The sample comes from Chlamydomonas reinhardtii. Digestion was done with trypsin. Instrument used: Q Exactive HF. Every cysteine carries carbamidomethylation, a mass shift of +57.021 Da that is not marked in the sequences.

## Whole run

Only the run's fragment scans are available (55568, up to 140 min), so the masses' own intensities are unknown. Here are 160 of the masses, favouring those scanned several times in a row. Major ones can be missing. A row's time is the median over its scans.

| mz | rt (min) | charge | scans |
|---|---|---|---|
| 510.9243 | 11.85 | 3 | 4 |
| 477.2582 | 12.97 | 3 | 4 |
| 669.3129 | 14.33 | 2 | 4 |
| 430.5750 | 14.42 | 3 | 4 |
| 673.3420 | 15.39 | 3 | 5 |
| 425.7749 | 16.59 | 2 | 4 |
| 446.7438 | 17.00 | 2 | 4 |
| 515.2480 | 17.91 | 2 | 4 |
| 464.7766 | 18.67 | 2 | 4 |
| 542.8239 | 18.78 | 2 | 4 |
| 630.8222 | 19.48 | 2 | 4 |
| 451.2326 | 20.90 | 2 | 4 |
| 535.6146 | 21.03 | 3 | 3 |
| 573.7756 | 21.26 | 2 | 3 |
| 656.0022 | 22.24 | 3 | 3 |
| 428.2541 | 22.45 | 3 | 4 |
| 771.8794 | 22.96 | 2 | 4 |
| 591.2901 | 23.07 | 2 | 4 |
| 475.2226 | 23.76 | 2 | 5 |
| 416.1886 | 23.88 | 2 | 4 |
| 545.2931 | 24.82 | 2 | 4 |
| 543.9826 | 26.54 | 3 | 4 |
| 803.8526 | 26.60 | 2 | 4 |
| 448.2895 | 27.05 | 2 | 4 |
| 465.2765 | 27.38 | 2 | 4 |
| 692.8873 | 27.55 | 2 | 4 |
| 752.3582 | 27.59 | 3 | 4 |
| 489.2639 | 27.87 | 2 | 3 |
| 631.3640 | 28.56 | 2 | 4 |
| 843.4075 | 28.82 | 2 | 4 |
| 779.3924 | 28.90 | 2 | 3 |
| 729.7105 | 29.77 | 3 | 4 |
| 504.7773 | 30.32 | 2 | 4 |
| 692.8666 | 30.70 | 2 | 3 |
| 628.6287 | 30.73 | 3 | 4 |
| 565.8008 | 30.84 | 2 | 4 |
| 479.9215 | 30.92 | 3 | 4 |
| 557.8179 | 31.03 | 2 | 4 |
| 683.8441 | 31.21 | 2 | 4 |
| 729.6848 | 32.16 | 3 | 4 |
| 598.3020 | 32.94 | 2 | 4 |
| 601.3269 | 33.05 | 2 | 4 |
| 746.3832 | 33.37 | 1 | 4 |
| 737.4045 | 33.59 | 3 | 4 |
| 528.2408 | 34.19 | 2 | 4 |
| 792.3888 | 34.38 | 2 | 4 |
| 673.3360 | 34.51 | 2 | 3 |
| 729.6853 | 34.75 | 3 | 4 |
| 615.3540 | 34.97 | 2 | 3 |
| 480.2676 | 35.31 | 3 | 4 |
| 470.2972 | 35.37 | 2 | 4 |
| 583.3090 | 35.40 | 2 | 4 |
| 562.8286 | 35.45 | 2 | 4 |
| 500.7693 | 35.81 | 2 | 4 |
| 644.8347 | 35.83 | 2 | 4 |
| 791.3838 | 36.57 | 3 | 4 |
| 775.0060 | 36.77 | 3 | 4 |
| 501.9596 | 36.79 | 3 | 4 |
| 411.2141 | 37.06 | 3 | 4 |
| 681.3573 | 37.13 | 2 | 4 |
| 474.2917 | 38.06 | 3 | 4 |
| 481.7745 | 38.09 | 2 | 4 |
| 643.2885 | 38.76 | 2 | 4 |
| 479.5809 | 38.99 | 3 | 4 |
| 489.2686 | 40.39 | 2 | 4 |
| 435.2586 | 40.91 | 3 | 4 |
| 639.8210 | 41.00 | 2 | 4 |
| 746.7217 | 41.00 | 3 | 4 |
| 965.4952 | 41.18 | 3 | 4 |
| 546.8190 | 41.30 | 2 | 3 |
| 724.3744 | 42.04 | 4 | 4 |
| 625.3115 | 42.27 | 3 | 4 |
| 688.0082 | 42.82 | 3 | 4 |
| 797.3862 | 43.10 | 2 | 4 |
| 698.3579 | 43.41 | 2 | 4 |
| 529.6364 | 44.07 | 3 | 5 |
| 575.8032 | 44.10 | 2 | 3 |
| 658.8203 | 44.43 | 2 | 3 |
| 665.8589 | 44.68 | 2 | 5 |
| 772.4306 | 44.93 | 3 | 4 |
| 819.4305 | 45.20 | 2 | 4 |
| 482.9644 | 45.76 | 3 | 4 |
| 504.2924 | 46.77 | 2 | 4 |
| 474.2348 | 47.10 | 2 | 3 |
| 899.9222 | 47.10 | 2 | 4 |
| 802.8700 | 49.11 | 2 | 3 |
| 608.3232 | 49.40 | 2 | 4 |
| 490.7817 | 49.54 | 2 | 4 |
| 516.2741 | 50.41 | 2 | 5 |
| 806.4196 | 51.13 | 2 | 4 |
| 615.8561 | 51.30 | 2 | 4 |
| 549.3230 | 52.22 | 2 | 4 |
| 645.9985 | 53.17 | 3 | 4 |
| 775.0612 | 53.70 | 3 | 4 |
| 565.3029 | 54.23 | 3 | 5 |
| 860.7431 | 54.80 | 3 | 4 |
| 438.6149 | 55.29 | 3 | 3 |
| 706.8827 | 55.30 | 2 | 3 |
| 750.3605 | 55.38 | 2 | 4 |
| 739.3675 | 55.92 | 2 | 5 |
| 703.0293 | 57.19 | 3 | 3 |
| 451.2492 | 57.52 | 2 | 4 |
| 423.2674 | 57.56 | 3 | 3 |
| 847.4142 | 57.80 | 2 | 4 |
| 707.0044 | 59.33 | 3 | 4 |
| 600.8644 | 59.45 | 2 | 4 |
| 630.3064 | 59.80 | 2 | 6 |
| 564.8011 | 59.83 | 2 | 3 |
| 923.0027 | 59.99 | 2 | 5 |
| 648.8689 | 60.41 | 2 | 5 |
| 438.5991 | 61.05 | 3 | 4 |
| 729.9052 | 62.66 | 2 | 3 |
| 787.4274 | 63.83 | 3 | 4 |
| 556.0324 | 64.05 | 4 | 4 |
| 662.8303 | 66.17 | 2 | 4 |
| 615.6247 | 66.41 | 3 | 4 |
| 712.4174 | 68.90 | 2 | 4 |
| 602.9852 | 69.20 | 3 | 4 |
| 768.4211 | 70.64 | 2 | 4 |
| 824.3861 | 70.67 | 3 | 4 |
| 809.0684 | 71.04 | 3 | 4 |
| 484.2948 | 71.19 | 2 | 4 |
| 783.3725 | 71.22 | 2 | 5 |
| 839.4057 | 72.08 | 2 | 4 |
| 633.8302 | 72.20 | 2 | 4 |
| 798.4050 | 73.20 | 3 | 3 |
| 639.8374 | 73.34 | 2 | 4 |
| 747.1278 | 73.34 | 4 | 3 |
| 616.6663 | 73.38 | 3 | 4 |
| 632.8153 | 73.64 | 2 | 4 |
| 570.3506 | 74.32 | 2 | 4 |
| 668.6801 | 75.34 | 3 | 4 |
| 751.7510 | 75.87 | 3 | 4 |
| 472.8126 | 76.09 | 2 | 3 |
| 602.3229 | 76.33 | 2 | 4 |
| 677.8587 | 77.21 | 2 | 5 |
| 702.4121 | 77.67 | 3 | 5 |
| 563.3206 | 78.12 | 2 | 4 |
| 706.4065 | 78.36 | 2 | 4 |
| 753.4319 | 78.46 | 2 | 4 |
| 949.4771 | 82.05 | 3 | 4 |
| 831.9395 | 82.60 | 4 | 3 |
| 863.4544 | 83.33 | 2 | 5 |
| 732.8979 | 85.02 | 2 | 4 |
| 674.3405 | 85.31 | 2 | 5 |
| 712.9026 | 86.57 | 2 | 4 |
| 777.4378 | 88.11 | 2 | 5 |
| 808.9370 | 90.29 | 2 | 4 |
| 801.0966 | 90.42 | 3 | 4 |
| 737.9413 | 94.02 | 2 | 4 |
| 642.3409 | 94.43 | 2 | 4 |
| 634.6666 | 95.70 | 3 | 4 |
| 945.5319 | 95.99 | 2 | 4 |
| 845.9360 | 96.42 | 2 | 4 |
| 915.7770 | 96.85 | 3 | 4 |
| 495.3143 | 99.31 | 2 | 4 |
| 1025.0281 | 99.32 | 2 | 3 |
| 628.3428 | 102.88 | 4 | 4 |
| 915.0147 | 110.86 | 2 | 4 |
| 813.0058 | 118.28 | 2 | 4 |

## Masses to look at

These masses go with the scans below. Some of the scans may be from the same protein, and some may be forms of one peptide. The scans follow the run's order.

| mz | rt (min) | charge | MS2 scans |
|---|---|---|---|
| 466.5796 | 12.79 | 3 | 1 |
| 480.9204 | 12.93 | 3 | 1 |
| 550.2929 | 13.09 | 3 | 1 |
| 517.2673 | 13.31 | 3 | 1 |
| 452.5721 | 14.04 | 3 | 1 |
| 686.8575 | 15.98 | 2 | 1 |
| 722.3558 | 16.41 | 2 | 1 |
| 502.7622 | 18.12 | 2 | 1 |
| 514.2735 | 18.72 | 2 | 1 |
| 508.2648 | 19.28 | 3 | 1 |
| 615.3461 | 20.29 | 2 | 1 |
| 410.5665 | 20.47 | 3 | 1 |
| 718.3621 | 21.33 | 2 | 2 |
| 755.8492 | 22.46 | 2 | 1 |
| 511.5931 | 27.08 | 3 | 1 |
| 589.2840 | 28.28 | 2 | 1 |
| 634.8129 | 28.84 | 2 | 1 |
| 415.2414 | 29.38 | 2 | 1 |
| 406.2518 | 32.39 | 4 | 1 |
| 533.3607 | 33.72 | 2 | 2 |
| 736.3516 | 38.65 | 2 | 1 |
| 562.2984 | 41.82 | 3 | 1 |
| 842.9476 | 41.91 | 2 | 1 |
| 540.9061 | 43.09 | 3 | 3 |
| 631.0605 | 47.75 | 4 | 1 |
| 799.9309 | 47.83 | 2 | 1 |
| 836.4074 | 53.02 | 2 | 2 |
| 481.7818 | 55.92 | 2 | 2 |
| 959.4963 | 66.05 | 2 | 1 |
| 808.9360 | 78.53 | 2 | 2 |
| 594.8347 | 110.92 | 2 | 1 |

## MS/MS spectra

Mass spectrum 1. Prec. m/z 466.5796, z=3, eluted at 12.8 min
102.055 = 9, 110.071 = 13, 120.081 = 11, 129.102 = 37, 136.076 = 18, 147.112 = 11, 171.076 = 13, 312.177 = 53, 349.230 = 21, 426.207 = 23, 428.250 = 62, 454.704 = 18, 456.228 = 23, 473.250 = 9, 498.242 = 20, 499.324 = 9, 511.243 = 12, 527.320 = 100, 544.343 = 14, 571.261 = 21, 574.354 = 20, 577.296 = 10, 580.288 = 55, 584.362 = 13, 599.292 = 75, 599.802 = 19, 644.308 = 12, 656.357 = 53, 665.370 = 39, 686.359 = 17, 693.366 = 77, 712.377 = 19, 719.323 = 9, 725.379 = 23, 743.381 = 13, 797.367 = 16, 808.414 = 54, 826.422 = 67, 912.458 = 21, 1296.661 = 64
Peak identities: y2 (312.177); y4 (498.242); y5 (599.292); y6 (712.377); y7 (826.422); b4 (473.250); b6 (686.359); y7-H2O (808.414); b4-NH3 (456.228); internal VNLT (428.250); immonium H (110.071)
Candidates: {"KVMNVNLTADHR": "probable"}

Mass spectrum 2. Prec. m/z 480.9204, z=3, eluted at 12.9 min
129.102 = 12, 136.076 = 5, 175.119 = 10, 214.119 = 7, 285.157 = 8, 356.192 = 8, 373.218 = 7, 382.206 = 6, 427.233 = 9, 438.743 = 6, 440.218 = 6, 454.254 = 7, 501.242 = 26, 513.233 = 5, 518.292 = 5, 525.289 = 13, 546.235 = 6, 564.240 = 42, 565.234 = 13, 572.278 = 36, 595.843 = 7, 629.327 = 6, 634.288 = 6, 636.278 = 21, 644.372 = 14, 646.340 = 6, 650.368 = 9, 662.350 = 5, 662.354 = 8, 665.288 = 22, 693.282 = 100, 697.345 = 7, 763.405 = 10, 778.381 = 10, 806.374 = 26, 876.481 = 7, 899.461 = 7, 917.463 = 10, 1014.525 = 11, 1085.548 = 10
Peak identities: y8 (644.372); y11 (917.463); y12 (1014.525); y13 (1085.548); b3 (214.119); b4 (285.157); b5 (356.192); b6 (427.233); y1-H2O (129.102); y11-H2O (899.461)
Candidates: {"AAAAAAPGSEAAAAAAAK": "probable"}
Another precursor seems to contribute: ERYDEIANEM[Oxidation]R (3+, m/z 481.22): y1 (175.119); b4 (564.240); y5 (636.278); b5 (693.282); b6 (806.374)

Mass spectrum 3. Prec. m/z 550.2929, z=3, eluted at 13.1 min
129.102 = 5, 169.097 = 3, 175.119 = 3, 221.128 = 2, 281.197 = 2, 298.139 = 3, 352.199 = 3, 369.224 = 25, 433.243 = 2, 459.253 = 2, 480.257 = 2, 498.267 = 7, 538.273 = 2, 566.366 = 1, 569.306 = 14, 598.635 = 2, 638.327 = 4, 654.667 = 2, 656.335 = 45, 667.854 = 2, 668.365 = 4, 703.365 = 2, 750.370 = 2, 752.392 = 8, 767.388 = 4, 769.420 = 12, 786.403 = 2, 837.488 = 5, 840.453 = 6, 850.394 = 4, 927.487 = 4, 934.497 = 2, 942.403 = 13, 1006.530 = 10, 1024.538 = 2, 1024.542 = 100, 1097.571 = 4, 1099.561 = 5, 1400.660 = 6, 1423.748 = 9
Peak identities: y1 (175.119); y3 (369.224); y4 (498.267); y5 (569.306); y6 (656.335); y7 (769.420); y8 (840.453); y9 (927.487); y10 (1024.542); y14 (1423.748); y3-NH3 (352.199); y4-H2O (480.257); y6-H2O (638.327); y7-NH3 (752.392); y10-H2O (1006.530); y13-H2O++ (667.854); internal AP (169.097); internal PAE (298.139)
Candidates: {"GAPAEAKPSALSAEPPR": "confident"}

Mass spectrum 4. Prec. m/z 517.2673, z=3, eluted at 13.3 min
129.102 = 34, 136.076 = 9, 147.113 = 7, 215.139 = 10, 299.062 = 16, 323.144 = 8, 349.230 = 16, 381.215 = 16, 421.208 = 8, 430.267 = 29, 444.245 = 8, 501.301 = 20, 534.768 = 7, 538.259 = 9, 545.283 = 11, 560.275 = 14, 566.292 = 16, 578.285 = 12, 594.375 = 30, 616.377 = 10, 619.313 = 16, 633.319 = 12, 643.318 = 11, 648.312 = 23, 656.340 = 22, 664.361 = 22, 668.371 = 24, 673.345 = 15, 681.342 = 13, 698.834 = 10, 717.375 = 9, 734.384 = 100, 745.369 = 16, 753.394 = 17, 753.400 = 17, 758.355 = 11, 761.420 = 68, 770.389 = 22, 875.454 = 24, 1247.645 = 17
Peak identities: y1 (147.113); y4 (430.267); y5 (501.301); y6 (664.361); y7 (761.420); y7++ (381.215); y8 (875.454); y1-H2O (129.102); immonium Y (136.076)
Candidates: {"TATAQTTNPYAPVSK": "probable"}

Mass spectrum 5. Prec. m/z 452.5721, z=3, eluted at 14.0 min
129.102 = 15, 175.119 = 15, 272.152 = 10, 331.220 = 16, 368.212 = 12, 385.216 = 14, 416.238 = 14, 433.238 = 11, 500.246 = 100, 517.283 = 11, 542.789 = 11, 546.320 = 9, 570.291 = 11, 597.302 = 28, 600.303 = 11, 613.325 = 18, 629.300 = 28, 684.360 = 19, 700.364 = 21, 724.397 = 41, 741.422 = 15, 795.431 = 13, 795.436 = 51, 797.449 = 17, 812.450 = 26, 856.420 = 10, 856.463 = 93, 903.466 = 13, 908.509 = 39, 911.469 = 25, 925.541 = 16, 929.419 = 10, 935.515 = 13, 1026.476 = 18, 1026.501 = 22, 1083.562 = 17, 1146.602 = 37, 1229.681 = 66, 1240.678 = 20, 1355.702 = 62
Peak identities: y1 (175.119); y2 (331.220); y4 (517.283); y7 (856.463); y9++ (542.789); y10 (1240.678); b3 (385.216); b4 (500.246); b5 (597.302); y5-NH3 (629.300); precursor (1355.702)
Candidates: {"DRLDPLEADRR": "confident"}

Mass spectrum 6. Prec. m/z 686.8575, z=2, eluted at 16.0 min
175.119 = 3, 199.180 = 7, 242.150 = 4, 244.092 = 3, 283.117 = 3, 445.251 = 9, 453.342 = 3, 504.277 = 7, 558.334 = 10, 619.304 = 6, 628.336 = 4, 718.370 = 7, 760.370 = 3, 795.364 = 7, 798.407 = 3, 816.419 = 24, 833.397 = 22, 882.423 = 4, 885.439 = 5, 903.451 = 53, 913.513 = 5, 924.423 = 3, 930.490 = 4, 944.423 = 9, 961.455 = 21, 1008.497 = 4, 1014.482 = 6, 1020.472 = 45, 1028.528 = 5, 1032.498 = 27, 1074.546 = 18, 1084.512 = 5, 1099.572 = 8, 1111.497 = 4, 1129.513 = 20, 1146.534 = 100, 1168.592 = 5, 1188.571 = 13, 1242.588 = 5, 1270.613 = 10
Peak identities: y1 (175.119); y4 (445.251); y5 (558.334); y7 (816.419); y8 (903.451); y9 (1032.498); y10 (1146.534); y7-H2O (798.407); y8-H2O (885.439); y9-H2O (1014.482); y10-NH3 (1129.513); y11-NH3 (1242.588); a2 (199.180); internal NE (244.092)
Candidates: {"LINESEEIAAQR": "confident"}
Another precursor seems to contribute: NANLQDVDVETR (2+, m/z 687.33): y4 (504.277); y5 (619.304); y6 (718.370); y7 (833.397); y8 (961.455); y9 (1074.546)

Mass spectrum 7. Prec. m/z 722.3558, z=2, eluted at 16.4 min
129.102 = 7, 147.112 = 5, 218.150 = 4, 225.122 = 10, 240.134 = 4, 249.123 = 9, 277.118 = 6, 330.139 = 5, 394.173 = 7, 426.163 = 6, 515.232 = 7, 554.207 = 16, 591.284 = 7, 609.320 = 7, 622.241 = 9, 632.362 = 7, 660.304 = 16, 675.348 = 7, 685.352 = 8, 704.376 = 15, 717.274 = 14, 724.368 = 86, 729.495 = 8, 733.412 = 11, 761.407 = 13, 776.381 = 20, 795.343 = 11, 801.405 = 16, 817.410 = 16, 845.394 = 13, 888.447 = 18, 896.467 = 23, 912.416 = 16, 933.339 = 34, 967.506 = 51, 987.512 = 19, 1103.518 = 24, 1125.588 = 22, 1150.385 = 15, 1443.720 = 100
Peak identities: y1 (147.112); y5 (632.362); y6 (733.412); y7 (896.467); y8 (967.506); b2 (277.118); y1-H2O (129.102); a2 (249.123)
Candidates: {"EFAEAYTEVEKK": "confident"}

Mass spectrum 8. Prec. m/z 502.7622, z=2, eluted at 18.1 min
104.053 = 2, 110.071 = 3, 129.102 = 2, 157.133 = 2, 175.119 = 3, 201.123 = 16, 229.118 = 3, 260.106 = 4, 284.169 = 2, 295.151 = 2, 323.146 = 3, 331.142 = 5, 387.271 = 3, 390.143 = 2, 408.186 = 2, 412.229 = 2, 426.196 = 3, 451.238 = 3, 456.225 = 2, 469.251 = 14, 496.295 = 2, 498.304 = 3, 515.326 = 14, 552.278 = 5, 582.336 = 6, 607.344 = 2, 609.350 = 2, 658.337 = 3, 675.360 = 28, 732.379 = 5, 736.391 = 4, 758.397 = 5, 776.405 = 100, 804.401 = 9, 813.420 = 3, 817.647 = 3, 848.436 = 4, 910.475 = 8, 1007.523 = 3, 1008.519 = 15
Peak identities: y1 (175.119); y3 (387.271); y4 (515.326); y5 (675.360); y6 (776.405); b2 (229.118); y4-NH3 (498.304); y5-NH3 (658.337); y6-H2O (758.397); a2 (201.123); internal TCQ (390.143)
Candidates: {"DITCQIVR": "confident"}
Another precursor seems to contribute: MQAILEAHTPPSGSLGAGHK (4+, m/z 501.26): b2 (260.106); y2 (284.169); b3 (331.142); y4 (412.229); y5 (469.251); y6 (582.336); y9 (813.420); y10 (910.475); y11 (1007.523)

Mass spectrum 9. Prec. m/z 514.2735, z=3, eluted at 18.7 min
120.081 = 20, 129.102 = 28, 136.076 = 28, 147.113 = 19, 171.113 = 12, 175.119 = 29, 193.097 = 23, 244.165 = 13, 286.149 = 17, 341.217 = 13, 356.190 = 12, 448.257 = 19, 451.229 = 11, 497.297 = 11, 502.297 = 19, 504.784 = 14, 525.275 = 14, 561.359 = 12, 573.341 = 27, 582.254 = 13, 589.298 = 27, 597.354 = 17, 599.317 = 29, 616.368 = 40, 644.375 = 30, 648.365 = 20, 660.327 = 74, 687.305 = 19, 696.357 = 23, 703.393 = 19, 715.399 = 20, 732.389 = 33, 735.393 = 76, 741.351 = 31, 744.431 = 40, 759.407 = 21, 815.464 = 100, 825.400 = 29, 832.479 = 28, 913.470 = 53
Peak identities: y1 (147.113); y6 (502.297); y7 (573.341); y8 (644.375); y9 (715.399); y19++ (735.393); b2 (171.113); y1-H2O (129.102)
Candidates: {"AVAEAAGGAGAAAAAAAAAK": "probable"}

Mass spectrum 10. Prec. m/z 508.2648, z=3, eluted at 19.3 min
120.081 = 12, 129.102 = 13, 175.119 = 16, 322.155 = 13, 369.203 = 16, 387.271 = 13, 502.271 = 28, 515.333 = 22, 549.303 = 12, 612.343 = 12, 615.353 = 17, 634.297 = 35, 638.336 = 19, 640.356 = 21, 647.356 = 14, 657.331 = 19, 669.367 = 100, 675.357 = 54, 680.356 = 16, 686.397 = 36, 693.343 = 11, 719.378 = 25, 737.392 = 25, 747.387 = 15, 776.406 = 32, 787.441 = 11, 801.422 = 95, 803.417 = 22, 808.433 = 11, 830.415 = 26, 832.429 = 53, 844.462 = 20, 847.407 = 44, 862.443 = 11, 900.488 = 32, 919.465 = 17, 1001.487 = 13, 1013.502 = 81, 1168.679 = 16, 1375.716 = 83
Relative to scan 8, the neutral mass is about 518.26 Da heavier. Shared peaks include scan 8's y1, y3, y4, y5 and y6. Moved by the same mass: that scan's b2 to 747.387 (b6 here).
Peak identities: y1 (175.119); y3 (387.271); y4 (515.333); y5 (675.357); y6 (776.406); y11 (1375.716); b5 (634.297); b6 (747.387); b7-H2O (830.415); precursor-H2O+++ (502.271); immonium F (120.081)
Candidates: {"FTNRDITCQIVR": "confident"}

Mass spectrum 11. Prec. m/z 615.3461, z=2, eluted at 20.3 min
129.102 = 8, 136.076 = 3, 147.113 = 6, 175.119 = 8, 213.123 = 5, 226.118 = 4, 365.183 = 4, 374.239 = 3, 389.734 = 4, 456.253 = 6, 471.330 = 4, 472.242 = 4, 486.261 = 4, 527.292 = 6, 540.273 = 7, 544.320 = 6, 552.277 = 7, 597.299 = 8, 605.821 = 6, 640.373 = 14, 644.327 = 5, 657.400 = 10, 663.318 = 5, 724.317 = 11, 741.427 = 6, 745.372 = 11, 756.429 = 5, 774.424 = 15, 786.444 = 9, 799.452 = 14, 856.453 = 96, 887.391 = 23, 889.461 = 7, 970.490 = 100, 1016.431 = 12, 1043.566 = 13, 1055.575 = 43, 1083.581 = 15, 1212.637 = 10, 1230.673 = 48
Peak identities: y1 (147.113); y3 (374.239); y7 (774.424); y8 (889.461); b4 (456.253); b5 (527.292); b6 (640.373); b7 (741.427); b8 (856.453); b9 (970.490); b10 (1083.581); y1-H2O (129.102); y4-NH3 (472.242); y7-H2O (756.429); a10 (1055.575)
Candidates: {"ARLDALTDNIK": "confident"}

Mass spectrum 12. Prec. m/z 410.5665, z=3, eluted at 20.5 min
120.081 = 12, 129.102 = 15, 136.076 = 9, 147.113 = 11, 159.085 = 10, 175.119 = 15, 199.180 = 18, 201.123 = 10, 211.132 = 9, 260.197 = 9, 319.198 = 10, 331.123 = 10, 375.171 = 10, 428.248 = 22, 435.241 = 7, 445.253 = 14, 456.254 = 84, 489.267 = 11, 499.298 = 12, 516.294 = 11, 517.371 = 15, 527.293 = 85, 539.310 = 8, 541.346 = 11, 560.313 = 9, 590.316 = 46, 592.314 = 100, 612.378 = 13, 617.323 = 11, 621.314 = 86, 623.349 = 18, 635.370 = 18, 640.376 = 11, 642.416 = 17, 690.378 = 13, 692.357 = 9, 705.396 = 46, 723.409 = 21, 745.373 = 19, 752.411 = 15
Same neutral mass as scan 11, in a different charge state and at about the same time. Recurring here: scan 11's b4, b5, b6 and y1.
Peak identities: y1 (147.113); y2 (260.197); y4 (489.267); y5 (590.316); b4 (456.254); b5 (527.293); b6 (640.376); y1-H2O (129.102); b6-NH3 (623.349); b7-H2O (723.409); a5 (499.298); a6 (612.378); internal TDN (331.123)
Candidates: {"ARLDALTDNIK": "confident"}

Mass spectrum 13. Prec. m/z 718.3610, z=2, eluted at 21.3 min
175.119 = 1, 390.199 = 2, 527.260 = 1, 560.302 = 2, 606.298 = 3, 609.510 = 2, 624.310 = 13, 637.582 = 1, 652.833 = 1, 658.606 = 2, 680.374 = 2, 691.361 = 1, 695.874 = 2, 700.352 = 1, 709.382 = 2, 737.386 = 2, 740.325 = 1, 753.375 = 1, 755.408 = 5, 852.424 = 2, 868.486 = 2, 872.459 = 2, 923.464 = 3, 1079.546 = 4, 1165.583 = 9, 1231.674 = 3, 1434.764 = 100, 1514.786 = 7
Peak identities: y3 (390.199); y4 (527.260); y5 (624.310); y6 (737.386); y7 (852.424); y10 (1079.546); y5-H2O (606.298)
Candidates: {"GALDGGLDIPHNEK": "probable"}

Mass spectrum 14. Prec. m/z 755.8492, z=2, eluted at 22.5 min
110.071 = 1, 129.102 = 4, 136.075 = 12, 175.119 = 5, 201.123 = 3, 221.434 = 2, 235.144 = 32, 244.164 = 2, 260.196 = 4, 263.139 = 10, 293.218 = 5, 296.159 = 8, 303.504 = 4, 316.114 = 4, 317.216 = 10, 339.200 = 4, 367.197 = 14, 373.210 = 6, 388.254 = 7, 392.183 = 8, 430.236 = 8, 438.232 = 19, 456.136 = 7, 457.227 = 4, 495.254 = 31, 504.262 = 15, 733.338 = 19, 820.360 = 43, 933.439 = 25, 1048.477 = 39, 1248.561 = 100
Peak identities: y4 (504.262); y7 (733.338); y8 (820.360); y9 (933.439); y10 (1048.477); y12 (1248.561); b2 (263.139); b3 (392.183); y1-H2O (129.102); a2 (235.144); internal LS (201.123); internal EAD (316.114); immonium Y (136.075)
Candidates: {"YVEADLSGGDLEDK": "confident"}

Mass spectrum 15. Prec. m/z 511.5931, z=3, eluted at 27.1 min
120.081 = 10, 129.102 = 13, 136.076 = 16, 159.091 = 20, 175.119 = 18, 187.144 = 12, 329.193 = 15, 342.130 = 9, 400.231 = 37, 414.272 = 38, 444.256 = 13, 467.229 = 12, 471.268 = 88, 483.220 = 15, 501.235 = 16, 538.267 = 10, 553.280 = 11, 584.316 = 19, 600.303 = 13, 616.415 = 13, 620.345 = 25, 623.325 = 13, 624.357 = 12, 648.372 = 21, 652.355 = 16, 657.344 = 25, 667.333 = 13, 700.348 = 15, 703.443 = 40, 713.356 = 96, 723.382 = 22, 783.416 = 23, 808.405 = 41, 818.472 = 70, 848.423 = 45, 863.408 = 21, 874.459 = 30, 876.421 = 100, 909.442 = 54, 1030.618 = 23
Peak identities: y1 (175.119); y3 (329.193); y4 (400.231); y5 (471.268); y6 (657.344); y11++ (667.333); b6 (584.316); b7 (713.356); b8 (876.421); a8 (848.423); immonium Y (136.076); immonium W (159.091)
Candidates: {"AAGRLDEYWAAPGR": "confident"}

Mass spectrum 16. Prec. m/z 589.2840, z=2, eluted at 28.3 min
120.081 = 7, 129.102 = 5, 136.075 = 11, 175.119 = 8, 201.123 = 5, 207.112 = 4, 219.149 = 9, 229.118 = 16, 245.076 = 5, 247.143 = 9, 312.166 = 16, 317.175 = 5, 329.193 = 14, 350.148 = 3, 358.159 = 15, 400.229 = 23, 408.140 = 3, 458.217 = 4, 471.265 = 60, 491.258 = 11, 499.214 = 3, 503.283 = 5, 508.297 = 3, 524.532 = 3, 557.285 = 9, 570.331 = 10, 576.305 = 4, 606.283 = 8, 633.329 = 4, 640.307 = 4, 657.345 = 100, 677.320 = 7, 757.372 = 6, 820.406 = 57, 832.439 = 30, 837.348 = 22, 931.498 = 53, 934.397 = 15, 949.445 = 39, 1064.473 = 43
Against scan 15, the neutral mass is about 355.20 Da lighter. Shared peaks include that scan's y1, y3, y4, y5 and y6. Moved by the same mass: scan 15's b6 to 229.118 (b2 here), b7 to 358.159 (b3 here).
Peak identities: y1 (175.119); y3 (329.193); y4 (400.229); y5 (471.265); y6 (657.345); y7 (820.406); y8 (949.445); y9 (1064.473); b2 (229.118); b3 (358.159); y3-NH3 (312.166); a2 (201.123); internal DE (245.076); internal YW (350.148); internal DEY (408.140); immonium Y (136.075)
Candidates: {"LDEYWAAPGR": "confident"}

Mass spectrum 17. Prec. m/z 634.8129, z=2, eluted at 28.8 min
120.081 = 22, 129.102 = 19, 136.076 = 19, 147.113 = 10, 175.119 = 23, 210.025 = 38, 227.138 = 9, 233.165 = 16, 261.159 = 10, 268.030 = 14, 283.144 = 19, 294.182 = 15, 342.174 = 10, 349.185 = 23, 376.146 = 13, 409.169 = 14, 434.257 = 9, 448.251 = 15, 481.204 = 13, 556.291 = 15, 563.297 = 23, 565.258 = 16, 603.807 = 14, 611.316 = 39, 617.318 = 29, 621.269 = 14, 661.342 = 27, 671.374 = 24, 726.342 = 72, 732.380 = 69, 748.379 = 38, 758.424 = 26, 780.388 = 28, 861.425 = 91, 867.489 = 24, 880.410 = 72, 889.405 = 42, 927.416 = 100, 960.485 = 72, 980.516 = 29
Peak identities: y1 (147.113); y3 (349.185); y5 (565.258); y8 (880.410); b2 (261.159); y1-H2O (129.102); a2 (233.165); immonium F (120.081)
Candidates: {"FLQDTVSEMAK": "probable"}

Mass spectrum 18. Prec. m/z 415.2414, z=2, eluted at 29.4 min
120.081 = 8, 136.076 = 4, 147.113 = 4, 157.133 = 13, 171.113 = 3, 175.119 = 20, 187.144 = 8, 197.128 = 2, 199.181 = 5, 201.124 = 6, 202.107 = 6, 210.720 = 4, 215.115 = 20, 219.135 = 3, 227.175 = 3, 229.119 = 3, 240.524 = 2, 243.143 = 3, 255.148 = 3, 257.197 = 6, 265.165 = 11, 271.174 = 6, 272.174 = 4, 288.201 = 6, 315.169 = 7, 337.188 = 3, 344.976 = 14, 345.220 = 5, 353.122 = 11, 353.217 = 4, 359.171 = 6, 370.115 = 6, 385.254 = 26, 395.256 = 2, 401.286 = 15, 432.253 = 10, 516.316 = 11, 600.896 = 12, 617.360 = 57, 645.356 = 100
Peak identities: y1 (175.119); y2 (288.201); y3 (401.286); y4 (516.316); y5 (645.356); y2-NH3 (271.174); a2 (157.133)
Candidates: {"AIEDLIR": "probable", "ALEDLLR": "unlikely"}

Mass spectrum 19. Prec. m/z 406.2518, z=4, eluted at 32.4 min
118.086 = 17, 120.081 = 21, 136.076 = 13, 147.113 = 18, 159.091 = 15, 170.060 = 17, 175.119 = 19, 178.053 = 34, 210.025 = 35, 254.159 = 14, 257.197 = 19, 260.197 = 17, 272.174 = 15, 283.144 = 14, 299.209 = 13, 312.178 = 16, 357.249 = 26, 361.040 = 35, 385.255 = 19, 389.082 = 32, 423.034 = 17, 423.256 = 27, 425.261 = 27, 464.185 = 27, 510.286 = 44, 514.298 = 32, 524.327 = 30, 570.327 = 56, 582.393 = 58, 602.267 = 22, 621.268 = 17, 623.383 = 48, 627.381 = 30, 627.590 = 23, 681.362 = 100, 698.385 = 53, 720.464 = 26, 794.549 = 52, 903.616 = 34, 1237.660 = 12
Peak identities: y1 (147.113); y2 (260.197); y3 (357.249); y5 (582.393); y7 (794.549); b2 (254.159); b5 (602.267)
Candidates: {"RPTSCLLVLPKPIK": "confident"}

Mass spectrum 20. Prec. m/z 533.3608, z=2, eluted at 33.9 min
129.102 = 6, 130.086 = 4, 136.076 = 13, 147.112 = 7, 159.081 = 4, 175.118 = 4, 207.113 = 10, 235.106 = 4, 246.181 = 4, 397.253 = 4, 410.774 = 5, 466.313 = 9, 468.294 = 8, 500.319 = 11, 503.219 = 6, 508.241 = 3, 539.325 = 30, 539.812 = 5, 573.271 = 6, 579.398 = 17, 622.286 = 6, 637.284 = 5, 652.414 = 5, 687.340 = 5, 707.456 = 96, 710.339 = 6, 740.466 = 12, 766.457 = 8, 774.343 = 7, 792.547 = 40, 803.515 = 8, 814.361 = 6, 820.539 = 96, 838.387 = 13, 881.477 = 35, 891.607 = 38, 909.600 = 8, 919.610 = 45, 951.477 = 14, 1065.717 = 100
Peak identities: y1 (147.112); y2 (246.181); b4 (466.313); b5 (579.398); b6 (707.456); b7 (820.539); b7++ (410.774); b8 (919.610); y1-H2O (129.102); y1-NH3 (130.086); b7-NH3 (803.515); a7 (792.547); a8 (891.607); precursor (1065.717)
Candidates: {"RPLVLQLVK": "confident"}
Another precursor seems to contribute: YATGAGPVDNLAAHLK (3+, m/z 533.28): b2 (235.106); y3 (397.253); y4 (468.294); y6 (652.414); y7 (766.457)

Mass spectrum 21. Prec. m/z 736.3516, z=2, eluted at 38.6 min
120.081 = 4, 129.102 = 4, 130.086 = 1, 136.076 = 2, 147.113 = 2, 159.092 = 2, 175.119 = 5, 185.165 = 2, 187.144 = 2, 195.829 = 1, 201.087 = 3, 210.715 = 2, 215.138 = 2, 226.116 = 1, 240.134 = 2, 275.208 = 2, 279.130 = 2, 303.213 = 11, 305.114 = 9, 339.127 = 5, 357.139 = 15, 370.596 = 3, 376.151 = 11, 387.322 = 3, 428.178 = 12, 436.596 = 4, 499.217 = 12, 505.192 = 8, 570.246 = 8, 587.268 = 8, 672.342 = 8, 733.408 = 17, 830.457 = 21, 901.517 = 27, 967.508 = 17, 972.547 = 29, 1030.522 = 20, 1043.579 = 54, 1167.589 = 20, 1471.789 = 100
Against scan 7, the neutral mass is about 27.99 Da heavier. Recurring here: that scan's y1, y6 and y8. Moved by the same mass: that scan's b2 to 305.114.
Peak identities: y1 (147.113); y2 (275.208); y6 (733.408); y8 (967.508); y10 (1167.589); b2 (305.114); b3 (376.151); b4 (505.192); y1-H2O (129.102); y1-NH3 (130.086); immonium F (120.081); immonium Y (136.076)
Candidates: {"[Formyl]-EFAEAYTEVEKK": "probable"}

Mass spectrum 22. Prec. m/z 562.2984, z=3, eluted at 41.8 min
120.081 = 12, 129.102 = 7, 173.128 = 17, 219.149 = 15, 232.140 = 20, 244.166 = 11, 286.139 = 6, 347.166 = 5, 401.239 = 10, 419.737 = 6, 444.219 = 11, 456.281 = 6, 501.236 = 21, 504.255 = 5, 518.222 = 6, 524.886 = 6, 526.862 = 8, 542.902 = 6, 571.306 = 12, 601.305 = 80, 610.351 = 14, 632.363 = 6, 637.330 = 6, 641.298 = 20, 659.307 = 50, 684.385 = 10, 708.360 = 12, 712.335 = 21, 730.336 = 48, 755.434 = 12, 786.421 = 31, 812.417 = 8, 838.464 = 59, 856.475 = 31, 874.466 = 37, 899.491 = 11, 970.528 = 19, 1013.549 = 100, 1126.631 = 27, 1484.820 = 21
Peak identities: y2 (232.140); y3 (347.166); y4 (444.219); y5 (501.236); y7 (659.307); b4 (456.281); b5 (571.306); b6 (684.385); b7 (755.434); b8 (856.475); y7-H2O (641.298); y8-H2O (712.335); b8-H2O (838.464); b8-H2O++ (419.737)
Candidates: {"DLKVDLATVAGTGPN[Deamidated]GR": "confident"}

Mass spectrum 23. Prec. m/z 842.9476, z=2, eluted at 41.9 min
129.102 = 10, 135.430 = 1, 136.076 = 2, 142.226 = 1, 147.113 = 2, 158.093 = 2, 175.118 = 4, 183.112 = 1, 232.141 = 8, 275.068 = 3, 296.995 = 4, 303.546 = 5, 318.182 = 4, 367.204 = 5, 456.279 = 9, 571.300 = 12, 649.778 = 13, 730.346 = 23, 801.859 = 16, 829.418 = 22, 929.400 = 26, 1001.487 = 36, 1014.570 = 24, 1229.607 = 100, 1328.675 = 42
The same neutral mass as scan 22, at another charge and at about the same time. Shared peaks include that scan's b4, b5 and y2.
Peak identities: y1 (175.118); y2 (232.141); y8 (730.346); y9 (829.418); y11 (1001.487); y13 (1229.607); y14 (1328.675); b4 (456.279); b5 (571.300); y1-NH3 (158.093)
Candidates: {"DLKVDLATVAGTGPN[Deamidated]GR": "probable"}

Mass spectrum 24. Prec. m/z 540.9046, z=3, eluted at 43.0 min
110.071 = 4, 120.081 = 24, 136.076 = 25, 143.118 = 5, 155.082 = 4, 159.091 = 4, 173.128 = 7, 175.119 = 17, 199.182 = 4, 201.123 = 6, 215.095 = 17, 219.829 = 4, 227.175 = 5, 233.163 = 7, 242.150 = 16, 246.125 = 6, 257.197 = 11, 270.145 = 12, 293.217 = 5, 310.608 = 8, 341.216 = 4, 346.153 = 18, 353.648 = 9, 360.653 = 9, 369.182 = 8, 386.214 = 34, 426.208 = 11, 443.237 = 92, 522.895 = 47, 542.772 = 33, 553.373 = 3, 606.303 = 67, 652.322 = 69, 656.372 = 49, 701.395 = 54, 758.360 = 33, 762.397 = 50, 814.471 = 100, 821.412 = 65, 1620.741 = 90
Peak identities: none
Candidates: no peptide assigned

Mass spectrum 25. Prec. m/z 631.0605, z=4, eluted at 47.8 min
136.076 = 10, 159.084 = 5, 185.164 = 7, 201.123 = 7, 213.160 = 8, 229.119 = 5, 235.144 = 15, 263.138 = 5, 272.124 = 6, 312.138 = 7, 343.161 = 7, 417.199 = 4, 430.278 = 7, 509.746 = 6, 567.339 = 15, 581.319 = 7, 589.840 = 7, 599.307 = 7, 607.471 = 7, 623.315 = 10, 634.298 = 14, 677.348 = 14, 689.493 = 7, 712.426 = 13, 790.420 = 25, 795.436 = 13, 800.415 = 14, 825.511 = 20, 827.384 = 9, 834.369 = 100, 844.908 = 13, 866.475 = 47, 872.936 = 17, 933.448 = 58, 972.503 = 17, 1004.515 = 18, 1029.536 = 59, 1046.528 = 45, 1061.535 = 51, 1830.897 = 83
Peak identities: y4 (430.278); y5 (567.339); y7 (795.436); y8 (866.475); y9 (1029.536); y17 (1830.897); y18++ (972.503); b2 (263.138); a2 (235.144); internal GGDL (343.161); immonium Y (136.076)
Candidates: {"YVEADLSGGDLEDKYAEVHAAIR": "probable"}

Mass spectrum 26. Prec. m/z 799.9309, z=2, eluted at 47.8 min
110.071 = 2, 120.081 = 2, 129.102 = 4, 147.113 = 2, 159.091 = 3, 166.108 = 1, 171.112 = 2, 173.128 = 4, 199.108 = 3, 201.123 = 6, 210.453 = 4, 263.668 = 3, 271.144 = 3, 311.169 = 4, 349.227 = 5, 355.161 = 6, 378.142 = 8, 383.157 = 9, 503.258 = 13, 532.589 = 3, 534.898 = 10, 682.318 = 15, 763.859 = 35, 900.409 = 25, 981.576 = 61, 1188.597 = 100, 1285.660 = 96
Peak identities: y1 (147.113); y6 (503.258); y13 (1188.597); y14 (1285.660); b2 (201.123); y1-H2O (129.102); a2 (173.128); internal PGAE (355.161); immonium F (120.081)
Candidates: {"TVLPPGAEFIAGGGNAK": "probable"}

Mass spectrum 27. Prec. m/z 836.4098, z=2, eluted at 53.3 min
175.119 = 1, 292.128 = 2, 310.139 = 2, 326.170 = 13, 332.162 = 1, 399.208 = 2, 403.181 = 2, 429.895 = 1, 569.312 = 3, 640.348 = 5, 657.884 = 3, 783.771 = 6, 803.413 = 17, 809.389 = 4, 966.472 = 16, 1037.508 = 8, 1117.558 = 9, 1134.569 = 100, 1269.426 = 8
Peak identities: y1 (175.119); y3 (399.208); y5 (569.312); y6 (640.348); y7 (803.413); y8 (966.472); y9 (1037.508); y10 (1134.569); b3 (310.139); y10-NH3 (1117.558); b3-H2O (292.128); internal PLD (326.170); internal PAY (332.162)
Candidates: {"[Gln->pyro-Glu]-QTPLDPAYYAGIHSR": "confident"}

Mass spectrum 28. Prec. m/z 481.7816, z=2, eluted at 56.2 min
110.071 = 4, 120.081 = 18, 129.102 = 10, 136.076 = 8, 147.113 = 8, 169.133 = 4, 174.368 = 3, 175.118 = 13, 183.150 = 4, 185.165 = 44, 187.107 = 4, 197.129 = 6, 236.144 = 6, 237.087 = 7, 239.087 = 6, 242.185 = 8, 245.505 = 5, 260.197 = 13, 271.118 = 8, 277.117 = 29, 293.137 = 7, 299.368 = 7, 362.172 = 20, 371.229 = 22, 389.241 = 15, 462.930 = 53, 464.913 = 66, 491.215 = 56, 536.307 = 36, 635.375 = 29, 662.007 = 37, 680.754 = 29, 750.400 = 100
Peak identities: y1 (147.113); y2 (260.197); y3 (389.241); y4 (536.307); y5 (635.375); y6 (750.400); y1-H2O (129.102); y2-H2O (242.185); y3-H2O (371.229); a2 (185.165); internal FE (277.117); internal DVF (362.172); internal DVFE (491.215); immonium F (120.081)
Candidates: {"VLDVFEIK": "confident"}

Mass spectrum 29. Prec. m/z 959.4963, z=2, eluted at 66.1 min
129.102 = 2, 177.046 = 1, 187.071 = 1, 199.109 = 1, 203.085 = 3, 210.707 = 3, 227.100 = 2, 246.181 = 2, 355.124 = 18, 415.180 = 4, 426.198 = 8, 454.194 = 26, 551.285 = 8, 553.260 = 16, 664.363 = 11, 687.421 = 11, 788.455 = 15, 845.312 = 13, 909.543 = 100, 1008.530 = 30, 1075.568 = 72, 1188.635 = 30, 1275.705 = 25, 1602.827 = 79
Peak identities: y6 (687.421); y7 (788.455); y10 (1075.568); y11 (1188.635); y12 (1275.705); y15 (1602.827); b2 (203.085); internal PT (199.109); internal PTES (415.180)
Candidates: {"MAIPTESLGTETLLNTAR": "probable"}

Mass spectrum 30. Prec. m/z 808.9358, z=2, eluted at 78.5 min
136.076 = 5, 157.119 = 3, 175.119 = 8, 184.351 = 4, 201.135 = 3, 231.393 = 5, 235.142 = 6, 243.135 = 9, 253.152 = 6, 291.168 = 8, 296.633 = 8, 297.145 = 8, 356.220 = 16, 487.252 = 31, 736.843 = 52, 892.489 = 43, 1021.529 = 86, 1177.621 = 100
Peak identities: y1 (175.119); y8 (892.489); y9 (1021.529); y11 (1177.621)
Candidates: {"LPTQGVEAFLAESVR": "probable"}

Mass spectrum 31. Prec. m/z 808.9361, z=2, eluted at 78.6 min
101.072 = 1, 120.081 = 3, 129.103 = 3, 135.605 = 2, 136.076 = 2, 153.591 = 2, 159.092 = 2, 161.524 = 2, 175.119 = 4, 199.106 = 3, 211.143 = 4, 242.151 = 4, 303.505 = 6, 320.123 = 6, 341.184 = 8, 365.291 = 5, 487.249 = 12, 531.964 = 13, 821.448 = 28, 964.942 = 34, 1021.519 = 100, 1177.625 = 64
The same precursor as scan 30 and at about the same time. Shared peaks include scan 30's y1, y9 and y11.
Peak identities: y1 (175.119); y7 (821.448); y9 (1021.519); y11 (1177.625); b2 (211.143); internal PT (199.106); immonium Q (101.072); immonium F (120.081)
Candidates: {"LPTQGVEAFLAESVR": "probable"}

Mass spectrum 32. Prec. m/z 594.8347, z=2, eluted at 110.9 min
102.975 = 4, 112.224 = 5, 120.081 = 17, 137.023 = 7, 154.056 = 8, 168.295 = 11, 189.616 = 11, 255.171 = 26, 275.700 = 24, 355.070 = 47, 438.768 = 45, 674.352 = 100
Peak identities: y6 (674.352)
Candidates: {"RVKMGSVQQR": "possible"}

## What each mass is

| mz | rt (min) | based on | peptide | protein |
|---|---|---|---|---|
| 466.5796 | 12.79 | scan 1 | KVMNVNLTADHR | Dihydrolipoamide acetyltransferase component of pyruvate dehydrogenase complex (A0A2K3DW88) |
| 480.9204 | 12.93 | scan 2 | AAAAAAPGSEAAAAAAAK | Mitochondrial proton/calcium exchanger protein (A0A2K3CWS2) |
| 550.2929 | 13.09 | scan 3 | GAPAEAKPSALSAEPPR | Uncharacterized protein (A8HRZ4) |
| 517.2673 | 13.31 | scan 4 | TATAQTTNPYAPVSK | Uncharacterized protein (A8IPQ9) |
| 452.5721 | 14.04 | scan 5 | DRLDPLEADRR | Uncharacterized protein (A0A2K3DWN5) |
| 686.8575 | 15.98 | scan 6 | LINESEEIAAQR | Dynamin-related GTPase (A0A2K3DS62) |
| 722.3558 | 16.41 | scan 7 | EFAEAYTEVEKK | H/ACA ribonucleoprotein complex subunit 2 (A8JB67) |
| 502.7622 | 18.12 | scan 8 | DITCQIVR | Large ribosomal subunit protein uL18 C-terminal eukaryotes domain-containing protein (A8HP55) |
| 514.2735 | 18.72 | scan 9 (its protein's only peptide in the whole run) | AVAEAAGGAGAAAAAAAAAK | glycerol-3-phosphate dehydrogenase (A0A2K3D061) (rests on one peptide) |
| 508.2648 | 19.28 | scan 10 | FTNRDITCQIVR | Large ribosomal subunit protein uL18 C-terminal eukaryotes domain-containing protein (A8HP55) |
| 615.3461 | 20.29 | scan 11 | ARLDALTDNIK | Hydroxyproline-rich cell wall protein (A0A2K3CSD6) |
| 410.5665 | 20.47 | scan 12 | ARLDALTDNIK | Hydroxyproline-rich cell wall protein (A0A2K3CSD6) |
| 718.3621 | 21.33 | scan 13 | GALDGGLDIPHNEK | Large ribosomal subunit protein uL18 C-terminal eukaryotes domain-containing protein (A8HP55) |
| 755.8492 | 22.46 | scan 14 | YVEADLSGGDLEDK | Large ribosomal subunit protein uL18 C-terminal eukaryotes domain-containing protein (A8HP55) |
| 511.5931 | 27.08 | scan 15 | AAGRLDEYWAAPGR | Uncharacterized protein (A0A2K3DWN5) |
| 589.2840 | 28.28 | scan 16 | LDEYWAAPGR | Uncharacterized protein (A0A2K3DWN5) |
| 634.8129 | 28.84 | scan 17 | FLQDTVSEMAK | Mitochondrial proton/calcium exchanger protein (A0A2K3CWS2) |
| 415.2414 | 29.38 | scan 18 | AIEDLIR | Circadian RNA-binding protein CHLAMY 1 subunit C1 (Q6RBZ1) |
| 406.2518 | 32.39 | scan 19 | RPTSCLLVLPKPIK | H/ACA ribonucleoprotein complex subunit 2 (A8JB67) |
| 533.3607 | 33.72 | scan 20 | RPLVLQLVK | Dynamin-related GTPase (A0A2K3DS62) |
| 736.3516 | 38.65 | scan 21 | [Formyl]-EFAEAYTEVEKK | H/ACA ribonucleoprotein complex subunit 2 (A8JB67) |
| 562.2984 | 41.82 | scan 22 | DLKVDLATVAGTGPN[Deamidated]GR | Dihydrolipoamide acetyltransferase component of pyruvate dehydrogenase complex (A0A2K3DW88) |
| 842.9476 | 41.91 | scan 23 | DLKVDLATVAGTGPN[Deamidated]GR | Dihydrolipoamide acetyltransferase component of pyruvate dehydrogenase complex (A0A2K3DW88) |
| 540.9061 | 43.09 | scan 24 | no label | - |
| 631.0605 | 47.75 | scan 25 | YVEADLSGGDLEDKYAEVHAAIR | Large ribosomal subunit protein uL18 C-terminal eukaryotes domain-containing protein (A8HP55) |
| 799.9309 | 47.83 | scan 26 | TVLPPGAEFIAGGGNAK | Eukaryotic translation initiation factor 2A (A0A2K3DHP9) |
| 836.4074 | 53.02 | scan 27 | [Gln->pyro-Glu]-QTPLDPAYYAGIHSR | Aldehyde dehydrogenase domain-containing protein (A0A2K3D385) |
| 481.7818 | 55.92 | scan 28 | VLDVFEIK | Dynamin-related GTPase (A0A2K3DS62) |
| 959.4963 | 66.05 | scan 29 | MAIPTESLGTETLLNTAR | T-complex protein 1 subunit alpha (A8IIP9) |
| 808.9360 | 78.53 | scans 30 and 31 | LPTQGVEAFLAESVR | Aldehyde dehydrogenase domain-containing protein (A0A2K3D385) |
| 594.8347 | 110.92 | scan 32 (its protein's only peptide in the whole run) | RVKMGSVQQR (uncertain) | Uncharacterized protein (A0A2K3CS01), if the peptide is right (rests on one peptide) |

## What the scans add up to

- Scans 1, 22 and 23: 2 peptides of Dihydrolipoamide acetyltransferase component of pyruvate dehydrogenase complex (CHLRE_03g158900v5, A0A2K3DW88). These scans cover residues 198-214 and 457-468 of its 494 residues.
- Scans 2 and 17: 2 peptides of Mitochondrial proton/calcium exchanger protein (CHLRE_15g639150v5, A0A2K3CWS2). These scans cover residues 304-314 and 655-672 of its 932 residues.
- Scans 5, 15 and 16: 3 peptides of Uncharacterized protein (CHLRE_03g164700v5, A0A2K3DWN5). These scans cover residues 285-295 and 302-315 of its 329 residues.
- Scans 6, 20 and 28: 3 peptides of Dynamin-related GTPase (CHLRE_05g245950v5, A0A2K3DS62). These scans cover residues 69-77, 362-369 and 596-607 of its 628 residues.
- Scans 7, 19 and 21: 2 peptides of H/ACA ribonucleoprotein complex subunit 2 (CHLRE_16g690500v5, A8JB67). These scans cover residues 119-132 and 143-154 of its 162 residues.
- Scans 8, 10, 13, 14 and 25: 5 peptides of Large ribosomal subunit protein uL18 C-terminal eukaryotes domain-containing protein (CHLRE_14g621450v5, A8HP55). These scans cover residues 55-66, 165-178 and 226-248 of its 293 residues.
- Scans 27, 30 and 31: 2 peptides of Aldehyde dehydrogenase domain-containing protein (CHLRE_12g501050v5, A0A2K3D385). These scans cover residues 348-362 and 426-440 of its 574 residues.